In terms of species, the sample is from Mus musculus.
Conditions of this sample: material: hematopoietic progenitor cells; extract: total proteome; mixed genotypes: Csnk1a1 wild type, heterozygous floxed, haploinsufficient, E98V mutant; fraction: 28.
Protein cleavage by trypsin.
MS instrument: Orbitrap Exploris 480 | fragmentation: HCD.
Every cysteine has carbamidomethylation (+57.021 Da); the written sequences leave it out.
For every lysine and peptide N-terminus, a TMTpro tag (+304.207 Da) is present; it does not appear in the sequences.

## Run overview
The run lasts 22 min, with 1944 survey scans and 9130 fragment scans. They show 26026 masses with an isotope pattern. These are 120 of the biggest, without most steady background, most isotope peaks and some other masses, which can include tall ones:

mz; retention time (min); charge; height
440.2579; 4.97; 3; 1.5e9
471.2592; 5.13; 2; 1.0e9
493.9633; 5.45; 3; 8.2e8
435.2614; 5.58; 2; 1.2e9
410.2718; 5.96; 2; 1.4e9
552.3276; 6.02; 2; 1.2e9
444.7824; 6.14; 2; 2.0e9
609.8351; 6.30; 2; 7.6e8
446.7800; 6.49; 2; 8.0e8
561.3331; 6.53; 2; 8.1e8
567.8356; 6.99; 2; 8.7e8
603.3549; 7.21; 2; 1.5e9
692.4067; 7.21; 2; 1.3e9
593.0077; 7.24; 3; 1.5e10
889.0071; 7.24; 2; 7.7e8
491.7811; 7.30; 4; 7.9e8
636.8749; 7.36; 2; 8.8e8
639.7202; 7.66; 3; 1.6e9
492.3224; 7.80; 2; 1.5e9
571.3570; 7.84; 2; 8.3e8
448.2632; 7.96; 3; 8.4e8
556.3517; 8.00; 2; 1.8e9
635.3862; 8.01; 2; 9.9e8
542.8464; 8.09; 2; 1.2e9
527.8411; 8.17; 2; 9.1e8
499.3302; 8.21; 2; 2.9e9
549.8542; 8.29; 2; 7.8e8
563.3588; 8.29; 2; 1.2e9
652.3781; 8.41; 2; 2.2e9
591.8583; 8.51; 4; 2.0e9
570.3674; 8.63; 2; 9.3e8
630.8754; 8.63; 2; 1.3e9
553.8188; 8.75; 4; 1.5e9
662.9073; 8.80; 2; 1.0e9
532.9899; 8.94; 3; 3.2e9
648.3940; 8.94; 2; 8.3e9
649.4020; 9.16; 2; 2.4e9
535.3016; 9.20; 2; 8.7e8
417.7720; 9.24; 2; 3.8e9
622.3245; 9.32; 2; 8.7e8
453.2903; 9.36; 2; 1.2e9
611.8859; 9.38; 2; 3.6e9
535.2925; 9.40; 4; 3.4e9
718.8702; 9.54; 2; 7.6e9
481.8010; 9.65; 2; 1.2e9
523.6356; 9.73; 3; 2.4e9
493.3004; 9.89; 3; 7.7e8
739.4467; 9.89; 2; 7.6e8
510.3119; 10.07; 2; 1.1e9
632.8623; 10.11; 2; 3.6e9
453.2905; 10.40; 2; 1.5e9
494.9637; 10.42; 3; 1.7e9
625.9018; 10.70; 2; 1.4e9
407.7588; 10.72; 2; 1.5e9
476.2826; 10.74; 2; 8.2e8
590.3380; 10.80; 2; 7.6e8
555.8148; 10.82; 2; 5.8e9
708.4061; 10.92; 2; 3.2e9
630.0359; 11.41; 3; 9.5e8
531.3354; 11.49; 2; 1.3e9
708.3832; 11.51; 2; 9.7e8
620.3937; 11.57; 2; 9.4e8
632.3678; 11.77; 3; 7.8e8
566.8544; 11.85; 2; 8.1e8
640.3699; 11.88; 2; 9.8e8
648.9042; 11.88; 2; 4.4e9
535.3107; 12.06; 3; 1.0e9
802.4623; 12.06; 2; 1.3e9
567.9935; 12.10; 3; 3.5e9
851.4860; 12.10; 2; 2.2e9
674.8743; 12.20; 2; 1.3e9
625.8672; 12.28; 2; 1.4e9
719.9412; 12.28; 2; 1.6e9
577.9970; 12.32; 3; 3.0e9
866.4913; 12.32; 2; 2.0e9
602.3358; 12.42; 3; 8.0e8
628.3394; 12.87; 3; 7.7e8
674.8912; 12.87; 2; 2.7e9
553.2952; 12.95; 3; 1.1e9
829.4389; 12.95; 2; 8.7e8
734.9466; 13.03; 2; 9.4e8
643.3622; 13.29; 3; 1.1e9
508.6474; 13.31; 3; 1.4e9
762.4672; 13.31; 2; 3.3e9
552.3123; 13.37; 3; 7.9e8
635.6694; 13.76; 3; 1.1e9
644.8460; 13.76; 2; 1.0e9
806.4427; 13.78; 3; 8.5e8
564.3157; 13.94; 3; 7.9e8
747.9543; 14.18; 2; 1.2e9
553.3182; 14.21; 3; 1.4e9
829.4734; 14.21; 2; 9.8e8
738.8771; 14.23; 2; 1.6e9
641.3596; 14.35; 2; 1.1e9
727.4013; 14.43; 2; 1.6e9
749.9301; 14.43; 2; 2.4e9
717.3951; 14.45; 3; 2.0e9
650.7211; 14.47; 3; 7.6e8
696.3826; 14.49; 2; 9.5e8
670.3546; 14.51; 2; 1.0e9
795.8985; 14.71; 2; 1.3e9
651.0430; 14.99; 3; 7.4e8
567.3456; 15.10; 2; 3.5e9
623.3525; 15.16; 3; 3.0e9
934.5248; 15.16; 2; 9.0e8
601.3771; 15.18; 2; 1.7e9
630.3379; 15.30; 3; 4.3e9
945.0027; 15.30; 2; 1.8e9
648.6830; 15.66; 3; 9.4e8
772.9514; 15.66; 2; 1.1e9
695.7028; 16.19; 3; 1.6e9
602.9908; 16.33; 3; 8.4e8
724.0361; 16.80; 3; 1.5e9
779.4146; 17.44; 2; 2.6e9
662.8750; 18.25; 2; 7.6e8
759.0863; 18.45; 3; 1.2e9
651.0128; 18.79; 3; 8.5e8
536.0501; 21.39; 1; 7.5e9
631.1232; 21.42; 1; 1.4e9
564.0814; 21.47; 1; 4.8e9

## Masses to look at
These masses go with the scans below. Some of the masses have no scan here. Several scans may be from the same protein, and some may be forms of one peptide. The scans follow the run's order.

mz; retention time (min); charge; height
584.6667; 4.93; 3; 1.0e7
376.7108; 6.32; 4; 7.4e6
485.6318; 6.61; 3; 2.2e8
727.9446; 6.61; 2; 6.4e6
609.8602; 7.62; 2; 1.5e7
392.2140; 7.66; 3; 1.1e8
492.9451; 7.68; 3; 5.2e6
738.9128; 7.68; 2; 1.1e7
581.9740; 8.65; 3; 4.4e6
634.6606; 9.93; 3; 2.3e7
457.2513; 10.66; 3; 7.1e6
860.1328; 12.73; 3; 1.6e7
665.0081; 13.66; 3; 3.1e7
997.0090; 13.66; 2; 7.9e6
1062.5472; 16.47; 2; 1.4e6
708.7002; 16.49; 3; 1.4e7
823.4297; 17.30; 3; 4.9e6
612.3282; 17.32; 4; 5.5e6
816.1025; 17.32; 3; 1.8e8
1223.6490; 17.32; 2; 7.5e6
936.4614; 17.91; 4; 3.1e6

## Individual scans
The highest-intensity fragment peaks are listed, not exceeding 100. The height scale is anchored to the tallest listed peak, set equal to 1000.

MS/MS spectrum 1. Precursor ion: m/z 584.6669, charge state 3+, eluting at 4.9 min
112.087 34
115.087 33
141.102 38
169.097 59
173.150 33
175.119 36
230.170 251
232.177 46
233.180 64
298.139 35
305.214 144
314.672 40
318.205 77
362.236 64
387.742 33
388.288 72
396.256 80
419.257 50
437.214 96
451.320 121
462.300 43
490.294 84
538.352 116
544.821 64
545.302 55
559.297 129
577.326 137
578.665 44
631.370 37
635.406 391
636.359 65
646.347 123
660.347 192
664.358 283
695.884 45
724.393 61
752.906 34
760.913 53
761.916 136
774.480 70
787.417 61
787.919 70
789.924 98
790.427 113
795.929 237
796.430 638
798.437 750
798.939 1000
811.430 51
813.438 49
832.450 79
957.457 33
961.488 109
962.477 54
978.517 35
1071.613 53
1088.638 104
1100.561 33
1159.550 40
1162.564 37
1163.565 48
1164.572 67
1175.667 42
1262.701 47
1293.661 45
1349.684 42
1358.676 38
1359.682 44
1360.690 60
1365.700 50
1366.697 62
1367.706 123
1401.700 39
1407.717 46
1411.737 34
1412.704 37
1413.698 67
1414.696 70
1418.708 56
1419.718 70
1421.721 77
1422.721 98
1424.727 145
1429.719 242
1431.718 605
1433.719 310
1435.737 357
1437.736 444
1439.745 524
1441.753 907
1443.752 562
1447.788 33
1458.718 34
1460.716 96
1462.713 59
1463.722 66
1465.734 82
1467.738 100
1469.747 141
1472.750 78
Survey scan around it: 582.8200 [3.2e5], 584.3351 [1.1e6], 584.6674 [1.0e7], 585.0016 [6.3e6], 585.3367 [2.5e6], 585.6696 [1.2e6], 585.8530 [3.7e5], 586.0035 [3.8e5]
Candidate: GGASSPAERPSK (prob. 99%)
Source protein: Rhombotin-2 (Lmo2, A2BHP3)
Matched peaks:
112.087	Imm-R-NH3
305.214	tag ion
318.205	y3 2+
362.236	b1
387.742	y4-NH3 2+
396.256	y4 2+
419.257	b2
451.320	y1
462.300	a3
490.294	b3
538.352	y2
544.821	y7 2+
559.297	b9 2+
577.326	b4
578.665	precursor-H2O 3+
635.406	y3
636.359	a5
646.347	b5-H2O
664.358	b5
695.884	y11 2+
774.480	y4-NH3
832.450	b7
961.488	b8
1071.613	y7-NH3
1088.638	y7
1100.561	b9-NH3
1175.667	y8
1262.701	y9

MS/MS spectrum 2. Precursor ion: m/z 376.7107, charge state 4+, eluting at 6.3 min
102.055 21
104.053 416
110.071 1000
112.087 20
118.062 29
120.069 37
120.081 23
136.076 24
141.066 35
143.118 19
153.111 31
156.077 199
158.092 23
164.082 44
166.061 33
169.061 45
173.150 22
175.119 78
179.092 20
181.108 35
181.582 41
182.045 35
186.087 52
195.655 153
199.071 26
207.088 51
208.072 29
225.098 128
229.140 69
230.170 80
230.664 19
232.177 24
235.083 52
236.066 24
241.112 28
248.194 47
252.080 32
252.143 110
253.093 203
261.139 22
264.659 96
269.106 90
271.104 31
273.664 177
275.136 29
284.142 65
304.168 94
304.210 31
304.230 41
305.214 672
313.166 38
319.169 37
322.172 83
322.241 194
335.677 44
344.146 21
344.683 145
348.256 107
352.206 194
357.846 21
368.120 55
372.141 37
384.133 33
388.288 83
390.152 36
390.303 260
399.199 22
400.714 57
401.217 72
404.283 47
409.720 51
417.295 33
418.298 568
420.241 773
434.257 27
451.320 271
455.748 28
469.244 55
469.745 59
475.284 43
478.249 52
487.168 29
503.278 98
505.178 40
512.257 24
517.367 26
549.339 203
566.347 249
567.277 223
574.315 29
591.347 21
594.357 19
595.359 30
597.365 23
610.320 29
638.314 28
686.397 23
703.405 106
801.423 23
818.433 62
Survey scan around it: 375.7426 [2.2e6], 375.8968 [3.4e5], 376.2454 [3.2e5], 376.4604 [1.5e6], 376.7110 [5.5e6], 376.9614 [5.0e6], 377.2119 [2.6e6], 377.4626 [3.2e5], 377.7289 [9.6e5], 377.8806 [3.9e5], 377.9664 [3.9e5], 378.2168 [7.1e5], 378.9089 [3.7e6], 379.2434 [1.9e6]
Candidate: IMHN(deam)HDK (prob. 99%)
Source protein: Phosphatidylinositol 3-kinase regulatory subunit alpha (Pik3r1, P26450)
Matched peaks:
104.053	Imm-M
110.071	Imm-H
305.214	tag ion
319.169	y5 3+
352.206	y3 2+
368.120	N(deam)HD internal
384.133	MHN(deam) internal
390.152	HN(deam)H internal
390.303	a1
400.714	y4-H2O 2+
401.217	b4 2+
409.720	y4 2+
418.298	b1
451.320	y1
469.244	y5-H2O 2+
469.745	b5 2+
478.249	y5 2+
505.178	HN(deam)HD internal
549.339	b2
566.347	y2
686.397	b3
703.405	y3
801.423	b4
818.433	y4

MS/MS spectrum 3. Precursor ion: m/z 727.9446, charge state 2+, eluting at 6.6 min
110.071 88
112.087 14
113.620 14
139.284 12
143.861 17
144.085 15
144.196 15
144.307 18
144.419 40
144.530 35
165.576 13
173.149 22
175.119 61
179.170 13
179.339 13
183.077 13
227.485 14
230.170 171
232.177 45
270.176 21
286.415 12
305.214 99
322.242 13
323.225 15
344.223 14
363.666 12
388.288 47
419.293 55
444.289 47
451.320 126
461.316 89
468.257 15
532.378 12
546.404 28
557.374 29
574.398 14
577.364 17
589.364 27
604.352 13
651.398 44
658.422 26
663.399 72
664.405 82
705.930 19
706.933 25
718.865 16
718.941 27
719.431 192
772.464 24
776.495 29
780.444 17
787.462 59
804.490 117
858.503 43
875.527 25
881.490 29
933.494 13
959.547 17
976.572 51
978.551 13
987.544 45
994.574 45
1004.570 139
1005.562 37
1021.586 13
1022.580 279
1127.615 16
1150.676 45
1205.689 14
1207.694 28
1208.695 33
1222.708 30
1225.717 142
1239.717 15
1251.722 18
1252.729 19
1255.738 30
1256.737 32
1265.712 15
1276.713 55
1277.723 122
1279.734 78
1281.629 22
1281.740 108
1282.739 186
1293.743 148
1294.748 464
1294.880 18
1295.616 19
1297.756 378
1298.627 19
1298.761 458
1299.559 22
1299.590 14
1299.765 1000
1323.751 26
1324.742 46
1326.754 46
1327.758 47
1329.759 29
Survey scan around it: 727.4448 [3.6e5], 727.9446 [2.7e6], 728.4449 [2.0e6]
Candidate: RITEAEK (prob. 99%)
Source protein: Ezrin (Ezr, P26040)
Matched peaks:
112.087	Imm-R-NH3
305.214	tag ion
451.320	y1
461.316	b1
546.404	a2
557.374	b2-NH3
574.398	b2
651.398	y3
658.422	b3-NH3
718.941	precursor-H2O 2+
719.431	precursor-NH3 2+
776.495	a4
780.444	y4
787.462	b4-NH3
804.490	b4
858.503	b5-NH3
875.527	b5
881.490	y5
976.572	y6-H2O
987.544	b6-NH3
994.574	y6
1004.570	b6

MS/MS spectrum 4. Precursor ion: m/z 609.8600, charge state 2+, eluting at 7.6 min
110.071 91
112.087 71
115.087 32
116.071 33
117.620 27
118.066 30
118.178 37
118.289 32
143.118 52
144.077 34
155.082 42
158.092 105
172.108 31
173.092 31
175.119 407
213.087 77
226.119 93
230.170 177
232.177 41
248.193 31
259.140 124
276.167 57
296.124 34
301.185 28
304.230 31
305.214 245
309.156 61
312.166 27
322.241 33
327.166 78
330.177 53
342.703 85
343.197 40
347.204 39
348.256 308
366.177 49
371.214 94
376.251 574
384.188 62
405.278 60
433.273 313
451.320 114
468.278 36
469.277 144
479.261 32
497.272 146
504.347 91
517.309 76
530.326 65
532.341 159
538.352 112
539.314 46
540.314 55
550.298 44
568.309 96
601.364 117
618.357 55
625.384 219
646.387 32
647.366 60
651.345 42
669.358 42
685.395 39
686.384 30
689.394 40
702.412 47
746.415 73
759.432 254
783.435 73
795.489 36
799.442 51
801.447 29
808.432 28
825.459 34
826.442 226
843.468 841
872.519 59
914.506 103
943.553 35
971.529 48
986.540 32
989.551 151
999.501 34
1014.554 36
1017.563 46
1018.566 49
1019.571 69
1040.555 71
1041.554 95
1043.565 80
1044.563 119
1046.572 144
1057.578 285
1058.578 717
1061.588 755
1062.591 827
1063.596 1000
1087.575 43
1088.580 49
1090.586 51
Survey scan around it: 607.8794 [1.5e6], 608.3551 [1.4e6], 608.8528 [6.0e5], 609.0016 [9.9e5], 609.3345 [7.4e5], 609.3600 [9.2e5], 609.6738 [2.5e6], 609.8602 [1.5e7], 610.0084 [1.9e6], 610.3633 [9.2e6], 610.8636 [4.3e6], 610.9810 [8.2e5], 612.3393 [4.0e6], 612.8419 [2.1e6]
Candidate: APGATGLATR (prob. 99%)
Source protein: HCLS1-binding protein 3 (Hs1bp3, Q3TC93)
Matched peaks:
112.087	Imm-R-NH3
158.092	y1-NH3
175.119	y1
226.119	PGA internal
259.140	y2-NH3
276.167	y2
305.214	tag ion
327.166	PGAT internal
330.177	y3-NH3
343.197	ATGL internal
347.204	y3
348.256	a1
376.251	b1
384.188	PGATG internal
497.272	PGATGL internal
517.309	y5
530.326	b3
601.364	b4
618.357	y6
689.394	y7
702.412	b5
746.415	y8
759.432	b6
825.459	y9-H2O
826.442	y9-NH3
843.468	y9
872.519	b7
943.553	b8

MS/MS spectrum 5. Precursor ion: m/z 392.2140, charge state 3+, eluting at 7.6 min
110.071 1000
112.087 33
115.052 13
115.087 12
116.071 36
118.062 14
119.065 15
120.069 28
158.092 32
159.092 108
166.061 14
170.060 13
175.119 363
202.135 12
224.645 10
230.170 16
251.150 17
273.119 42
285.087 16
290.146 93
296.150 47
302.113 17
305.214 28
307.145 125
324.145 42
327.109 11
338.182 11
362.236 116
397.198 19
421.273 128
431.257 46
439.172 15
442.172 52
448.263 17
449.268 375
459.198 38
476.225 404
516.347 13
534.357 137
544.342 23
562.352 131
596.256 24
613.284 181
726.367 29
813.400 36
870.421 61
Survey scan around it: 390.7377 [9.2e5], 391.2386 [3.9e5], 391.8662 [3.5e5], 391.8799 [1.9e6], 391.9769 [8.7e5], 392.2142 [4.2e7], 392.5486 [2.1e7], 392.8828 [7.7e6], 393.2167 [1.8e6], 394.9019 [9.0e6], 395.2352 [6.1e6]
Candidate: GSLHWDR (prob. 99%)
Source protein: 5'-nucleotidase domain containing 2 (Nt5dc2, A0A2I3BR81)
Matched peaks:
110.071	Imm-H
112.087	Imm-R-NH3
158.092	y1-NH3
159.092	Imm-W
175.119	y1
251.150	LH internal
273.119	y2-NH3
290.146	y2
296.150	HW-CO internal
302.113	WD internal
305.214	tag ion
307.145	y4 2+
324.145	HW internal
338.182	SLH internal
362.236	b1
421.273	a2
431.257	b2-H2O
439.172	HWD internal
449.268	b2
459.198	y3-NH3
476.225	y3
534.357	a3
544.342	b3-H2O
562.352	b3
596.256	y4-NH3
613.284	y4
726.367	y5
813.400	y6

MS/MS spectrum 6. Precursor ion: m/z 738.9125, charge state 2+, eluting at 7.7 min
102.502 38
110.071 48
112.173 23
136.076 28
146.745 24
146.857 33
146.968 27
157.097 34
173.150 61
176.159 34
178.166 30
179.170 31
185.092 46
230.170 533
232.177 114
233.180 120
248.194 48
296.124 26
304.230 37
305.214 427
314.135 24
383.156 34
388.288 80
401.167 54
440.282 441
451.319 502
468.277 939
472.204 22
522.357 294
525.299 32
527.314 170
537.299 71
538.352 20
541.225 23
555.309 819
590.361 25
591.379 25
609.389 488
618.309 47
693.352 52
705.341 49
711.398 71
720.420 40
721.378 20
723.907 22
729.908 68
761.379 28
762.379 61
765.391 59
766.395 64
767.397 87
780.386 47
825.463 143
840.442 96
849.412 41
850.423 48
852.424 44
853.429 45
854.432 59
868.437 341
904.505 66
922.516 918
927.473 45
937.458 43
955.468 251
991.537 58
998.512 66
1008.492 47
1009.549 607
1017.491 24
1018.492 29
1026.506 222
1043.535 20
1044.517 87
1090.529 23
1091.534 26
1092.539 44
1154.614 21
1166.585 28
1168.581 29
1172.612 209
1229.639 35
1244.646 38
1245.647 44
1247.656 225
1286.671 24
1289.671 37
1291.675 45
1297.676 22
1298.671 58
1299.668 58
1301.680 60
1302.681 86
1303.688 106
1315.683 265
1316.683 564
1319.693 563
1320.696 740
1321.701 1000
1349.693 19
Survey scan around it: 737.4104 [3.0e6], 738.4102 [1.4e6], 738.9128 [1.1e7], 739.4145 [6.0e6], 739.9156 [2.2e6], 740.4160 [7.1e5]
Candidate: YSPSESAK (prob. 99%)
Source protein: Nipped-B-like protein (Nipbl, Q6KCD5)
Matched peaks:
136.076	Imm-Y
157.097	SP-CO internal
185.092	SP internal
296.124	PSE-H2O internal
305.214	tag ion
314.135	PSE internal
401.167	SPSE internal
440.282	a1
451.319	y1
468.277	b1
472.204	PSESA internal
522.357	y2
527.314	a2
537.299	b2-H2O
555.309	b2
591.379	y3-H2O
609.389	y3
720.420	y4-H2O
721.378	b4-H2O
729.908	precursor-H2O 2+
825.463	y5
840.442	a5
850.423	b5-H2O
868.437	b5
904.505	y6-H2O
922.516	y6
927.473	a6
937.458	b6-H2O
955.468	b6
991.537	y7-H2O
998.512	a7
1008.492	b7-H2O
1009.549	y7
1026.506	b7

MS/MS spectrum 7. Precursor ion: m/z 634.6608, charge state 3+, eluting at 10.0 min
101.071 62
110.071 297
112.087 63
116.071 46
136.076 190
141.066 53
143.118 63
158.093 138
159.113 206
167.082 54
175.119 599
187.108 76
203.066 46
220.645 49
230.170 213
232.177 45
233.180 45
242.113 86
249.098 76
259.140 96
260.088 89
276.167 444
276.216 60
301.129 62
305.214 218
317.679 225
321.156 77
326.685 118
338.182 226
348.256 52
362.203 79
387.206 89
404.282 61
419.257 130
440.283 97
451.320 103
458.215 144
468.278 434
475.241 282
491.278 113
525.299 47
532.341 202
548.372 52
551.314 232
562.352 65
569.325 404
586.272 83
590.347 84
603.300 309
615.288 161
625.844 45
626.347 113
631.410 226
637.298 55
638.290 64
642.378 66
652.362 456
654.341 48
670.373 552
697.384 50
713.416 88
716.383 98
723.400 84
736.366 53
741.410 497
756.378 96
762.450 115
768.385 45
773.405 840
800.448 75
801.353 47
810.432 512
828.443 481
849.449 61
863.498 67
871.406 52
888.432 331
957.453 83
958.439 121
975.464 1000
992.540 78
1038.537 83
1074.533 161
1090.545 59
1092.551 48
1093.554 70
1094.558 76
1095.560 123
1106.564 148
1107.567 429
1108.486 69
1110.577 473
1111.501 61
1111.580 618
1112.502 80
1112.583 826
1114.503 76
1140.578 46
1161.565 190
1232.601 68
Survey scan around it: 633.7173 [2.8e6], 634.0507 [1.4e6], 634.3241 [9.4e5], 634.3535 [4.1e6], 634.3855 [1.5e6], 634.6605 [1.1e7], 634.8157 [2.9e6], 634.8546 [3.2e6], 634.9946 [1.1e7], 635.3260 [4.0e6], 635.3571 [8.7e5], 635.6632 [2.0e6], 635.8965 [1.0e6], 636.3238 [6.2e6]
Candidate: YTTASVSDGLQHYR (prob. 99%)
Source protein: E3 ubiquitin/ISG15 ligase TRIM25 (Trim25, Q61510)
Matched peaks:
101.071	Imm-Q
110.071	Imm-H
112.087	Imm-R-NH3
136.076	Imm-Y
158.093	y1-NH3
159.113	SV-CO internal
175.119	y1
187.108	SV internal
203.066	SD internal
260.088	SDG internal
301.129	HY internal
305.214	tag ion
321.156	y2-NH3
338.182	y2
387.206	y6 2+
440.283	a1
458.215	y3-NH3
468.278	b1
475.241	y3
551.314	b2-H2O
569.325	b2
586.272	y4-NH3
603.300	y4
642.378	a3
652.362	b3-H2O
670.373	b3
713.416	a4
716.383	y5
723.400	b4-H2O
741.410	b4
756.378	y6-NH3
773.405	y6
800.448	a5
810.432	b5-H2O
828.443	b5
871.406	y7-NH3
888.432	y7
957.453	y8-H2O
958.439	y8-NH3
975.464	y8
1074.533	y9
1161.565	y10
1232.601	y11

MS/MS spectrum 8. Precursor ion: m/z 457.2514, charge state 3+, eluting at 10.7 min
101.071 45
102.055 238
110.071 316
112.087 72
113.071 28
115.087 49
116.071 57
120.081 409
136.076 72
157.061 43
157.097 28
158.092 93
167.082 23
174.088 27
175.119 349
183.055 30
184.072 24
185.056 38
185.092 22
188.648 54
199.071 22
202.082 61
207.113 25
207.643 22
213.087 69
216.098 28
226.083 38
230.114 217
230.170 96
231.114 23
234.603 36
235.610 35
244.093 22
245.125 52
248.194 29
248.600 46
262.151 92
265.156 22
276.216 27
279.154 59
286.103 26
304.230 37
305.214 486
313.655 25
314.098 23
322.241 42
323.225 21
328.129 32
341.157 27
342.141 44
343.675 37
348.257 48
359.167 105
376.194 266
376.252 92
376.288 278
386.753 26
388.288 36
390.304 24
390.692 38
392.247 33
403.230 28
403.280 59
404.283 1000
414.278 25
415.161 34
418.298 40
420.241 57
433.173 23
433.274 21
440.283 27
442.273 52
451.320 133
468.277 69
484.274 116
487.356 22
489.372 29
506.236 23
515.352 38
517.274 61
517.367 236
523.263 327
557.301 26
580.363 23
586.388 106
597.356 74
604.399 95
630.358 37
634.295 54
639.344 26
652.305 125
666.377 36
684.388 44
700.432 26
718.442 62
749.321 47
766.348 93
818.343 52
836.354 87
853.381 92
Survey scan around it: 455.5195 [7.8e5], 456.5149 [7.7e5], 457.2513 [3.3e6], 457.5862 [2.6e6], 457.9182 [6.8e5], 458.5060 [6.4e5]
Candidate: VISNEFNSR (prob. 99%)
Source protein: Ubiquitin-protein ligase E3A (Ube3a, O08759)
Matched peaks:
102.055	Imm-E
112.087	Imm-R-NH3
120.081	Imm-F
158.092	y1-NH3
174.088	SN-CO internal
175.119	y1
184.072	SN-H2O internal
202.082	SN internal
216.098	NE-CO internal
226.083	NE-H2O internal
244.093	NE internal
245.125	y2-NH3
262.151	y2
305.214	tag ion
359.167	y3-NH3
376.194	y3
376.288	a1
404.283	b1
489.372	a2
506.236	y4-NH3
517.367	b2
523.263	y4
586.388	b3-H2O
604.399	b3
634.295	y5-H2O
652.305	y5
700.432	b4-H2O
718.442	b4
749.321	y6-NH3
766.348	y6
836.354	y7-NH3
853.381	y7

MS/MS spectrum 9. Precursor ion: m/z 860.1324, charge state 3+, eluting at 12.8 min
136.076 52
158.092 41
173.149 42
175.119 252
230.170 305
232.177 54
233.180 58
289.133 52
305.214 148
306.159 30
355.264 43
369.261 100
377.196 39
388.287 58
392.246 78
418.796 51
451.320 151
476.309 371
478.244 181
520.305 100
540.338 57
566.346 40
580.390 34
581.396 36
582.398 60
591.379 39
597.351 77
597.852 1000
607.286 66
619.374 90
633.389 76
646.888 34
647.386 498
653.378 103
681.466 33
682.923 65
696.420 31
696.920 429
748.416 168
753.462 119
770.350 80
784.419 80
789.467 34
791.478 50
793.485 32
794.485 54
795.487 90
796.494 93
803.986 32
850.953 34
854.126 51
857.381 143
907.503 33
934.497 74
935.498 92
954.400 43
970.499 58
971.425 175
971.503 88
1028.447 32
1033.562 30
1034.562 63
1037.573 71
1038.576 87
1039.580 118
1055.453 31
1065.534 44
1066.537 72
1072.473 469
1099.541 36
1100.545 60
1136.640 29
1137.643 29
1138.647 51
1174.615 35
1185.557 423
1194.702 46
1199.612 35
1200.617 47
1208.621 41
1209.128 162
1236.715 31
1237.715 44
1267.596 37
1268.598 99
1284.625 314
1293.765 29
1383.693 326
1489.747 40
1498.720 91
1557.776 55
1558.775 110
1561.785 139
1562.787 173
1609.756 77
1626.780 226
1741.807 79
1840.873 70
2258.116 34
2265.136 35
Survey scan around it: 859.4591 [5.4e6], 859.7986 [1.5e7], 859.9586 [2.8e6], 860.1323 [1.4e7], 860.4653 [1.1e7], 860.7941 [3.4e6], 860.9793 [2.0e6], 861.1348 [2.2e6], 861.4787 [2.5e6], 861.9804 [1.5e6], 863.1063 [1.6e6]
Candidate: KVDQDVVITNSYETAMR as its M+1 isotope (prob. 99%)
Source protein: Nipped-B-like protein (Nipbl, Q6KCD5)
Matched peaks:
136.076	Imm-Y
158.092	y1-NH3
175.119	y1
289.133	y2-NH3
305.214	tag ion
306.159	y2
369.261	b1 2+
377.196	y3
418.796	b2 2+
476.309	b3 2+
478.244	y4
540.338	b4 2+
597.852	b5 2+
607.286	y5
647.386	b6 2+
696.920	b7 2+
753.462	b8 2+
770.350	y6
803.986	b9 2+
854.126	precursor-NH3 3+
857.381	y7
954.400	y8-NH3
971.425	y8
1055.453	y9-NH3
1072.473	y9
1185.557	y10
1194.702	b5
1267.596	y11-NH3
1268.598	y11-NH3 isotope
1284.625	y11
1293.765	b6
1383.693	y12
1498.720	y13
1609.756	y14-NH3
1626.780	y14
1741.807	y15
1840.873	y16

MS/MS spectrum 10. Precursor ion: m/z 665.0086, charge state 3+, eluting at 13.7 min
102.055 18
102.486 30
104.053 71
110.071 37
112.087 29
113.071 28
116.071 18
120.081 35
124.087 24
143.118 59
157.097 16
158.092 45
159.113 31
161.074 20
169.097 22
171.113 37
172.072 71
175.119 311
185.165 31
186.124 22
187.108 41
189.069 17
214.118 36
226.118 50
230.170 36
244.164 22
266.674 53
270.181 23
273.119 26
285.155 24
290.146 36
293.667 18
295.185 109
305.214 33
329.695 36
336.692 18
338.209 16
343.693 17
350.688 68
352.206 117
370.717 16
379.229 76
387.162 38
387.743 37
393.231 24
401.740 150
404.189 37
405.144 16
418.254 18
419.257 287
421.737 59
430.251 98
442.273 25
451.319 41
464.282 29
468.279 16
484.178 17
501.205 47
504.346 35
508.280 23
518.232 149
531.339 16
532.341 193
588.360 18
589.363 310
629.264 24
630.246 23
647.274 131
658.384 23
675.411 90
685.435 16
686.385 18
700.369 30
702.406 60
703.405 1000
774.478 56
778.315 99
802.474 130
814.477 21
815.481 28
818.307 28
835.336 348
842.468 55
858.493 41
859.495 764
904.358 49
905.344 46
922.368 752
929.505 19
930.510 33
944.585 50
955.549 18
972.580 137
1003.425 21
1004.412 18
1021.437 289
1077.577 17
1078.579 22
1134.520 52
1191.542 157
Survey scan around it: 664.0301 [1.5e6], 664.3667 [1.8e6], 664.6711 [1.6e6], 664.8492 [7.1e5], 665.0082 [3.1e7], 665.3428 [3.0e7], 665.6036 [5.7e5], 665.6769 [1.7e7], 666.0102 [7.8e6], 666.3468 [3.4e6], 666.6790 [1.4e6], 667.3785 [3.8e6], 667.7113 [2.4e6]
Candidate: NLGNVGLVSGMENNDR (prob. 99%)
Source protein: Inositol 1,4,5-triphosphate receptor associated 2 (Irag2, Q60664)
Matched peaks:
102.055	Imm-E
104.053	Imm-M
112.087	Imm-R-NH3
143.118	LG-CO internal
157.097	VG internal
158.092	y1-NH3
159.113	VS-CO internal
161.074	GM-CO internal
169.097	VS-H2O internal
171.113	LG internal
172.072	GN internal
175.119	y1
186.124	NV-CO internal
187.108	VS internal
189.069	GM internal
214.118	NV internal
270.181	VGL internal
273.119	y2-NH3
285.155	LGN internal
290.146	y2
305.214	tag ion
387.162	y3-NH3
404.189	y3
405.144	SGME internal
419.257	b1
501.205	y4-NH3
504.346	a2
518.232	y4
532.341	b2
589.363	b3
629.264	y5-H2O
630.246	y5-NH3
647.274	y5
675.411	a4
686.385	b4-NH3
703.405	b4
774.478	a5
778.315	y6
802.474	b5
818.307	y7-NH3
835.336	y7
842.468	b6-NH3
859.495	b6
904.358	y8-H2O
905.344	y8-NH3
922.368	y8
944.585	a7
955.549	b7-NH3
972.580	b7
1003.425	y9-H2O
1004.412	y9-NH3
1021.437	y9
1134.520	y10
1191.542	y11

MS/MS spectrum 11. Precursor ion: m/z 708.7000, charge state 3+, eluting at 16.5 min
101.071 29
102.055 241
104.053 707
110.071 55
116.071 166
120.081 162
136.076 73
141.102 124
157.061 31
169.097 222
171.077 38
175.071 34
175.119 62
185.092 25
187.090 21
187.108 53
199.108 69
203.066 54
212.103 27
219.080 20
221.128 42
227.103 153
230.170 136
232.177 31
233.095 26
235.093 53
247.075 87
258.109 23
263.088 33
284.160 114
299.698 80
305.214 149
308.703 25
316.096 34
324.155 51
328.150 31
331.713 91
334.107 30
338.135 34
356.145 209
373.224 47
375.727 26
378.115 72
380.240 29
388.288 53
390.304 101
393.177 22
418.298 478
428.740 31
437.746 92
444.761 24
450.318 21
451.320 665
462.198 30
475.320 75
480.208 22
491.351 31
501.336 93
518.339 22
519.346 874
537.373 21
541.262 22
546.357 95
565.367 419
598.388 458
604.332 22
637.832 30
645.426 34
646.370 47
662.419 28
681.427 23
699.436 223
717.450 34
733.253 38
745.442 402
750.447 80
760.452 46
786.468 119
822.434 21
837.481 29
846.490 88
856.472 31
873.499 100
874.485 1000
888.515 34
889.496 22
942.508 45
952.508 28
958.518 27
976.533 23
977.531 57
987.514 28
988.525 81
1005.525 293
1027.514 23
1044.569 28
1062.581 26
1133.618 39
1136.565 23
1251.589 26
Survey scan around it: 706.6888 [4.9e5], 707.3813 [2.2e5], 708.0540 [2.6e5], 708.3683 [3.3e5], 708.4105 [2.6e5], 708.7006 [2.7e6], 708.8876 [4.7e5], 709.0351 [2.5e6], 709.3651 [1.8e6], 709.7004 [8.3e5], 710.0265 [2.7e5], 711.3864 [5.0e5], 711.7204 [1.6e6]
Candidate: LTPEEMMDSSTFK (prob. 99%)
Source protein: Nipped-B-like protein (Nipbl, Q6KCD5)
Matched peaks:
102.055	Imm-E
104.053	Imm-M
120.081	Imm-F
157.061	SS-H2O internal
175.071	SS internal
199.108	TP internal
203.066	DS internal
219.080	MD-CO internal
227.103	PE internal
235.093	MM-CO internal
247.075	MD internal
263.088	MM internal
299.698	y2 2+
305.214	tag ion
316.096	MDS-H2O internal
328.150	TPE internal
334.107	MDS internal
338.135	PEE-H2O internal
356.145	PEE internal
378.115	MMD internal
390.304	a1
418.298	b1
428.740	y5-NH3 2+
451.320	y1
491.351	a2
501.336	b2-H2O
519.346	b2
598.388	y2
681.427	y3-H2O
699.436	y3
717.450	a4
733.253	PEEMMD internal
745.442	b4
786.468	y4
846.490	a5
856.472	b5-H2O
873.499	y5
874.485	b5
977.531	a6
987.514	b6-H2O
988.525	y6
1005.525	b6
1136.565	b7
1251.589	b8

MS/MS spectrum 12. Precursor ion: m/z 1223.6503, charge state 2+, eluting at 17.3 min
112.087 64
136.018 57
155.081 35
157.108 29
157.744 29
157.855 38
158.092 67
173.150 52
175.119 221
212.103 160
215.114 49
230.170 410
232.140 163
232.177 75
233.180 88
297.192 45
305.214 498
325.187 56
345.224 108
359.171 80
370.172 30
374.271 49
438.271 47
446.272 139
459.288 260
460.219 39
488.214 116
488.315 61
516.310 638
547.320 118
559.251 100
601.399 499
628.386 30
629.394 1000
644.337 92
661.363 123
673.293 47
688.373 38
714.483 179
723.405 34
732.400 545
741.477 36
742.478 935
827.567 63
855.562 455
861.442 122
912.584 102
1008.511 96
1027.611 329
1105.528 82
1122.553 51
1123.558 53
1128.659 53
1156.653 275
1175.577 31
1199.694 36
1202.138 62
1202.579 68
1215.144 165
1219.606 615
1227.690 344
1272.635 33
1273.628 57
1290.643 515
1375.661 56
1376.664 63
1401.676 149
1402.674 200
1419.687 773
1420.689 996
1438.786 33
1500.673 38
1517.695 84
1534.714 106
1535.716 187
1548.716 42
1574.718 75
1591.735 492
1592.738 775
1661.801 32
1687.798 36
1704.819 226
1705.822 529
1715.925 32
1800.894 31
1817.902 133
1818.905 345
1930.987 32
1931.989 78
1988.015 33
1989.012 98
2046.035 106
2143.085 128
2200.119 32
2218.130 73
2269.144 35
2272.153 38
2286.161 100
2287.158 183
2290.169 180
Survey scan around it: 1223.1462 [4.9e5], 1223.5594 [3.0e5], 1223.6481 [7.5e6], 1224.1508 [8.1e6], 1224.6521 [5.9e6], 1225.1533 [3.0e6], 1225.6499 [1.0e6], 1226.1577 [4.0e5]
Candidate: PGGLLLGDEAPNFEANTTIGR (prob. 99%)
Source protein: Peroxiredoxin-6 (Prdx6, O08709)
Matched peaks:
112.087	Imm-R-NH3
157.108	y1-H2O
158.092	y1-NH3
175.119	y1
212.103	PN internal
215.114	y2-NH3
232.140	y2
305.214	tag ion
345.224	y3
359.171	PNF internal
374.271	a1
446.272	y4
459.288	b2
488.214	PNFE internal
488.315	a3
516.310	b3
547.320	y5
559.251	PNFEA internal
601.399	a4
629.394	b4
644.337	y6-NH3
661.363	y6
673.293	PNFEAN internal
714.483	a5
732.400	y7
742.478	b5
827.567	a6
855.562	b6
861.442	y8
912.584	b7
1008.511	y9
1027.611	b8
1105.528	y10-NH3
1122.553	y10
1123.558	y10 isotope
1128.659	a9
1156.653	b9
1199.694	a10
1202.579	y11-NH3
1215.144	precursor-NH3 2+
1219.606	y11
1227.690	b10
1272.635	y12-H2O
1273.628	y12-NH3
1290.643	y12
1401.676	y13-H2O
1402.674	y13-H2O isotope
1419.687	y13
1420.689	y13 isotope
1438.786	b12
1517.695	y14-NH3
1534.714	y14
1535.716	y14 isotope
1574.718	y15-NH3
1591.735	y15
1592.738	y15 isotope
1687.798	y16-NH3
1704.819	y16
1817.902	y17
1930.987	y18
1988.015	y19

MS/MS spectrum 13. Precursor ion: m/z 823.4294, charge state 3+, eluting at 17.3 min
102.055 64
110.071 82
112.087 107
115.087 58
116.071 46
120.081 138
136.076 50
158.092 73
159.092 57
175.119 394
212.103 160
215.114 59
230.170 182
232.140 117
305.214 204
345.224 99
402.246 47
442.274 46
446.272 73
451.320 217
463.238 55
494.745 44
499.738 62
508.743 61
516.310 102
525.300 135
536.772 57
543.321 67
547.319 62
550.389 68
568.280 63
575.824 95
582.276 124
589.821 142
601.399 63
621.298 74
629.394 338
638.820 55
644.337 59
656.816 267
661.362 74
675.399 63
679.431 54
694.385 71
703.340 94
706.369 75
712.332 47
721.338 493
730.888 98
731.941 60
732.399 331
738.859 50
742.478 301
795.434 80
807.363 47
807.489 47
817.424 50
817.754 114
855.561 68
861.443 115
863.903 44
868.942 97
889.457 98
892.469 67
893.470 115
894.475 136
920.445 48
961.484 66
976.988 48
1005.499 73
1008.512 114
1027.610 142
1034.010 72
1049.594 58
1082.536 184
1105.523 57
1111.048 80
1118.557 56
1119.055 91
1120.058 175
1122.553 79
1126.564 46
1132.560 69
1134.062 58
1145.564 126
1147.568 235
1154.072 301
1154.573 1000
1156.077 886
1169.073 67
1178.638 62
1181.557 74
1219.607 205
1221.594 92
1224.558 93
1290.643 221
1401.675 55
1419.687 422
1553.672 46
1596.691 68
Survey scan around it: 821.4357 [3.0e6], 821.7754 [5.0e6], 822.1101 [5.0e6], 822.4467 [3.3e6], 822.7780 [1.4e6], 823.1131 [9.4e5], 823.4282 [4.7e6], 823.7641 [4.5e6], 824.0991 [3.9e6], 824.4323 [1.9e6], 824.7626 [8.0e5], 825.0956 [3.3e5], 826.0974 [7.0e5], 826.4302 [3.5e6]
Relative to scan 12, the neutral mass is about 21.98 Da heavier. Recurring here: that scan's y6, y7, y8, y9, y10, y11, y12 and y13. Shifted by that mass: scan 12's b8 to 1049.594, b9 to 1178.638.
Candidate: PGGLLLGDEAPNFEANTTIGR and a sodium ion in place of a proton (+21.982 Da), position not fixed by the fragments (prob. 90%)
Source protein: Peroxiredoxin-6 (Prdx6, O08709)
Matched peaks:
102.055	Imm-E
112.087	Imm-R-NH3
120.081	Imm-F
158.092	y1-NH3
175.119	y1
215.114	y2-NH3
232.140	y2
305.214	tag ion
345.224	y3
446.272	y4
516.310	b3
547.319	y5
601.399	a4
629.394	b4
644.337	y6-NH3
661.362	y6
732.399	y7
742.478	b5
807.363	y15 2+
817.424	precursor-H2O 3+
817.754	precursor-NH3 3+
855.561	b6
861.443	y8
863.903	y16 2+
920.445	y17 2+
976.988	y18 2+
1005.499	y19 2+
1008.512	y9
1034.010	y20 2+
1049.594	b8
1105.523	y10-NH3
1122.553	y10
1178.638	b9
1219.607	y11
1290.643	y12
1401.675	y13-H2O
1419.687	y13
1596.691	y15-NH3

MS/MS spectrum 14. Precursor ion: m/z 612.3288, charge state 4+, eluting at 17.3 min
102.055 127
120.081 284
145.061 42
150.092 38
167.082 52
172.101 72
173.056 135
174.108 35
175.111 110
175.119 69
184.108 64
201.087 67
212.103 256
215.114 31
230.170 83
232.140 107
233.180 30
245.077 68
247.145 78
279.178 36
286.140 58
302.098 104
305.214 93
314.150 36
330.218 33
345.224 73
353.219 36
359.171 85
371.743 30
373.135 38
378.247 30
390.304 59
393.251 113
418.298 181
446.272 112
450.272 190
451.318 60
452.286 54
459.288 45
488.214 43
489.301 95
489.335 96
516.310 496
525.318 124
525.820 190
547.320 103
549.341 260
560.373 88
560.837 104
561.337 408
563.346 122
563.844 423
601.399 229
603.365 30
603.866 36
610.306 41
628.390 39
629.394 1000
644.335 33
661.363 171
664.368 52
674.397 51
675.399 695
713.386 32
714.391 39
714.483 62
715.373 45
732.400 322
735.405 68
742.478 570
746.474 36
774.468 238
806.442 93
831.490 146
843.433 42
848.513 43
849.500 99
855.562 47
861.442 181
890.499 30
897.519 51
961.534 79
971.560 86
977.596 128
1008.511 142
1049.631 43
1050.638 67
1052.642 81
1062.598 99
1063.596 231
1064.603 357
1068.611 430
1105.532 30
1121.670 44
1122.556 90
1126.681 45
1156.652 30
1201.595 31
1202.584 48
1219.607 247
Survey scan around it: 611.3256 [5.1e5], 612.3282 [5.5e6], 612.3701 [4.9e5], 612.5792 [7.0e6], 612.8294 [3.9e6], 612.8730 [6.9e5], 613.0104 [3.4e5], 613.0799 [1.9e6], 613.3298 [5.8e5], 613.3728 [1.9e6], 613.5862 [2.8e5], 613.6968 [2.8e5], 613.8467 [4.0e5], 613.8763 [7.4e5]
The same neutral mass as scan 12, at another charge and at about the same time. Shared peaks include scan 12's y4, y5, y6, y7, y8, y9, y10 and y11.
Candidate: PGGLLLGDEAPNFEANTTIGR (prob. 99%)
Source protein: Peroxiredoxin-6 (Prdx6, O08709)
Matched peaks:
102.055	Imm-E
120.081	Imm-F
175.119	y1
215.114	y2-NH3
232.140	y2
286.140	LGD internal
302.098	GDE internal
305.214	tag ion
345.224	y3
359.171	PNF internal
373.135	GDEA internal
446.272	y4
459.288	b2
488.214	PNFE internal
516.310	b3
547.320	y5
601.399	a4
610.306	y11 2+
629.394	b4
644.335	y6-NH3
661.363	y6
714.391	y7-H2O
714.483	a5
715.373	y7-NH3
732.400	y7
742.478	b5
843.433	y8-H2O
855.562	b6
861.442	y8
1008.511	y9
1105.532	y10-NH3
1122.556	y10
1156.652	b9
1201.595	y11-H2O
1202.584	y11-NH3
1219.607	y11

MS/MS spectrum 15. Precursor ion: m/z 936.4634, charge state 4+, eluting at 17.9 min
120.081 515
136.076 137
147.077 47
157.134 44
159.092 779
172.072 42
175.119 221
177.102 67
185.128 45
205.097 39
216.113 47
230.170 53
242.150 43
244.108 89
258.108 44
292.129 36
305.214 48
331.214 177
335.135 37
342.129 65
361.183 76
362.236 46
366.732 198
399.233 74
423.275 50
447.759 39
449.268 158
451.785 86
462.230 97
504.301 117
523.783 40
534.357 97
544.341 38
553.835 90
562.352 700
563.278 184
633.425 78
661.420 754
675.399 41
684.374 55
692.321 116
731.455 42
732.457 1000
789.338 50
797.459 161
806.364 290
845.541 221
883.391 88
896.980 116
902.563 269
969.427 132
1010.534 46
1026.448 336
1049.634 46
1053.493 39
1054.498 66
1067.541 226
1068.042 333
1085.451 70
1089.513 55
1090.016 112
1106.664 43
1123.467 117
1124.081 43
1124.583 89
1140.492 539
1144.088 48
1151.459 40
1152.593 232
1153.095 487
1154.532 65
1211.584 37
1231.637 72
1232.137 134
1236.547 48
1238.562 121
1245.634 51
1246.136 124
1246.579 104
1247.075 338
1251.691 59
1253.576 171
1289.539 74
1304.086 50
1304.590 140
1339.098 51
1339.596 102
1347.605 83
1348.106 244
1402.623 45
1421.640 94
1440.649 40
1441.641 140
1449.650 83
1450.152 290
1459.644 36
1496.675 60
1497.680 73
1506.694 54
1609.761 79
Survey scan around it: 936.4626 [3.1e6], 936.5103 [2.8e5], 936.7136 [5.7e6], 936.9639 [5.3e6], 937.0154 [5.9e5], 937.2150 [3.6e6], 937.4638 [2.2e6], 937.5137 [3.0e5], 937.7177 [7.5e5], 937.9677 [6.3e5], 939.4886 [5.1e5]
Candidate: GSLVALGFSDGQEARPEDIGWLNGYNETTGER (prob. 99%)
Source protein: Phosphatidylinositol 3-kinase regulatory subunit alpha (Pik3r1, P26450)
Matched peaks:
120.081	Imm-F
136.076	Imm-Y
157.134	AL-CO internal
159.092	Imm-W
172.072	NG internal
175.119	y1
177.102	GF-CO internal
185.128	AL internal
205.097	GF internal
216.113	GW-CO internal
242.150	ALG internal
244.108	GW internal
258.108	QE internal
292.129	GFS internal
305.214	tag ion
335.135	NGY internal
342.129	PED internal
361.183	y3
362.236	b1
449.268	b2
462.230	y4
534.357	a3
544.341	b3-H2O
562.352	b3
563.278	y5
633.425	a4
661.420	b4
692.321	y6
732.457	b5
789.338	y7-NH3
806.364	y7
845.541	b6
896.980	b15 2+
902.563	b7
969.427	y8
1026.448	y9
1049.634	b8
1067.541	b18 2+
1068.042	b18 2+ isotope
1089.513	y19 2+
1090.016	y19 2+ isotope
1123.467	y10-NH3
1124.081	b19 2+
1124.583	b19 2+ isotope
1140.492	y10
1144.088	b20-NH3 2+
1152.593	b20 2+
1153.095	b20 2+ isotope
1236.547	y11-NH3
1245.634	b21 2+
1246.136	b21 2+ isotope
1246.579	y22 2+
1251.691	b10
1253.576	y11
1304.086	y23 2+
1304.590	y23 2+ isotope
1339.098	y24-NH3 2+
1339.596	y24-NH3 2+ isotope
1347.605	y24 2+
1348.106	y24 2+ isotope
1421.640	y12-H2O
1440.649	y26-H2O 2+
1449.650	y26 2+
1496.675	y13
1497.680	y27-NH3 2+
1609.761	y14

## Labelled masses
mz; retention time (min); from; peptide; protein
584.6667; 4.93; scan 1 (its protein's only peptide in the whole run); GGASSPAERPSK; Lmo2 (rests on one peptide)
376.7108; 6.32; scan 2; IMHN(deam)HDK; Pik3r1
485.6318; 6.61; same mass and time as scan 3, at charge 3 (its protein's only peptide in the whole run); RITEAEK; Ezr (rests on one peptide)
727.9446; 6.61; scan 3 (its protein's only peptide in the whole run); RITEAEK; Ezr (rests on one peptide)
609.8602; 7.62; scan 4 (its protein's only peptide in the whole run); APGATGLATR; Hs1bp3 (rests on one peptide)
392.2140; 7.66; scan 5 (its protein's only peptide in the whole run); GSLHWDR; Nt5dc2 (rests on one peptide)
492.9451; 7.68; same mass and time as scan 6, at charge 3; YSPSESAK; Nipbl
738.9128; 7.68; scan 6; YSPSESAK; Nipbl
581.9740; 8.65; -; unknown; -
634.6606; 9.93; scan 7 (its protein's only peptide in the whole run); YTTASVSDGLQHYR; Trim25 (rests on one peptide)
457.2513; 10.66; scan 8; VISNEFNSR; Ube3a
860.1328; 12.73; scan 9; KVDQDVVITNSYETAMR as its M+1 isotope; Nipbl
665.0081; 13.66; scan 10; NLGNVGLVSGMENNDR; Irag2
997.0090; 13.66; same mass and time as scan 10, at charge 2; NLGNVGLVSGMENNDR; Irag2
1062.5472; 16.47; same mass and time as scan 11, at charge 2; LTPEEMMDSSTFK; Nipbl
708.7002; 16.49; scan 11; LTPEEMMDSSTFK; Nipbl
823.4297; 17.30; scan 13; PGGLLLGDEAPNFEANTTIGR + a sodium ion in place of a proton (+21.982 Da) (site open); Prdx6
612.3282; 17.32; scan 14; PGGLLLGDEAPNFEANTTIGR; Prdx6
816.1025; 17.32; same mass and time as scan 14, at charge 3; PGGLLLGDEAPNFEANTTIGR; Prdx6
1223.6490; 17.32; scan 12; PGGLLLGDEAPNFEANTTIGR; Prdx6
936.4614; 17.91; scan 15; GSLVALGFSDGQEARPEDIGWLNGYNETTGER; Pik3r1

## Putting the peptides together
- Scans 2 and 15: 2 peptides of Phosphatidylinositol 3-kinase regulatory subunit alpha (Pik3r1, P26450). These scans cover residues 35-66 and 524-530 of its 724 residues.
- Scans 6, 9 and 11: 3 peptides of Nipped-B-like protein (Nipbl, Q6KCD5). These scans cover residues 1182-1194, 1514-1530 and 2561-2568 of its 2798 residues.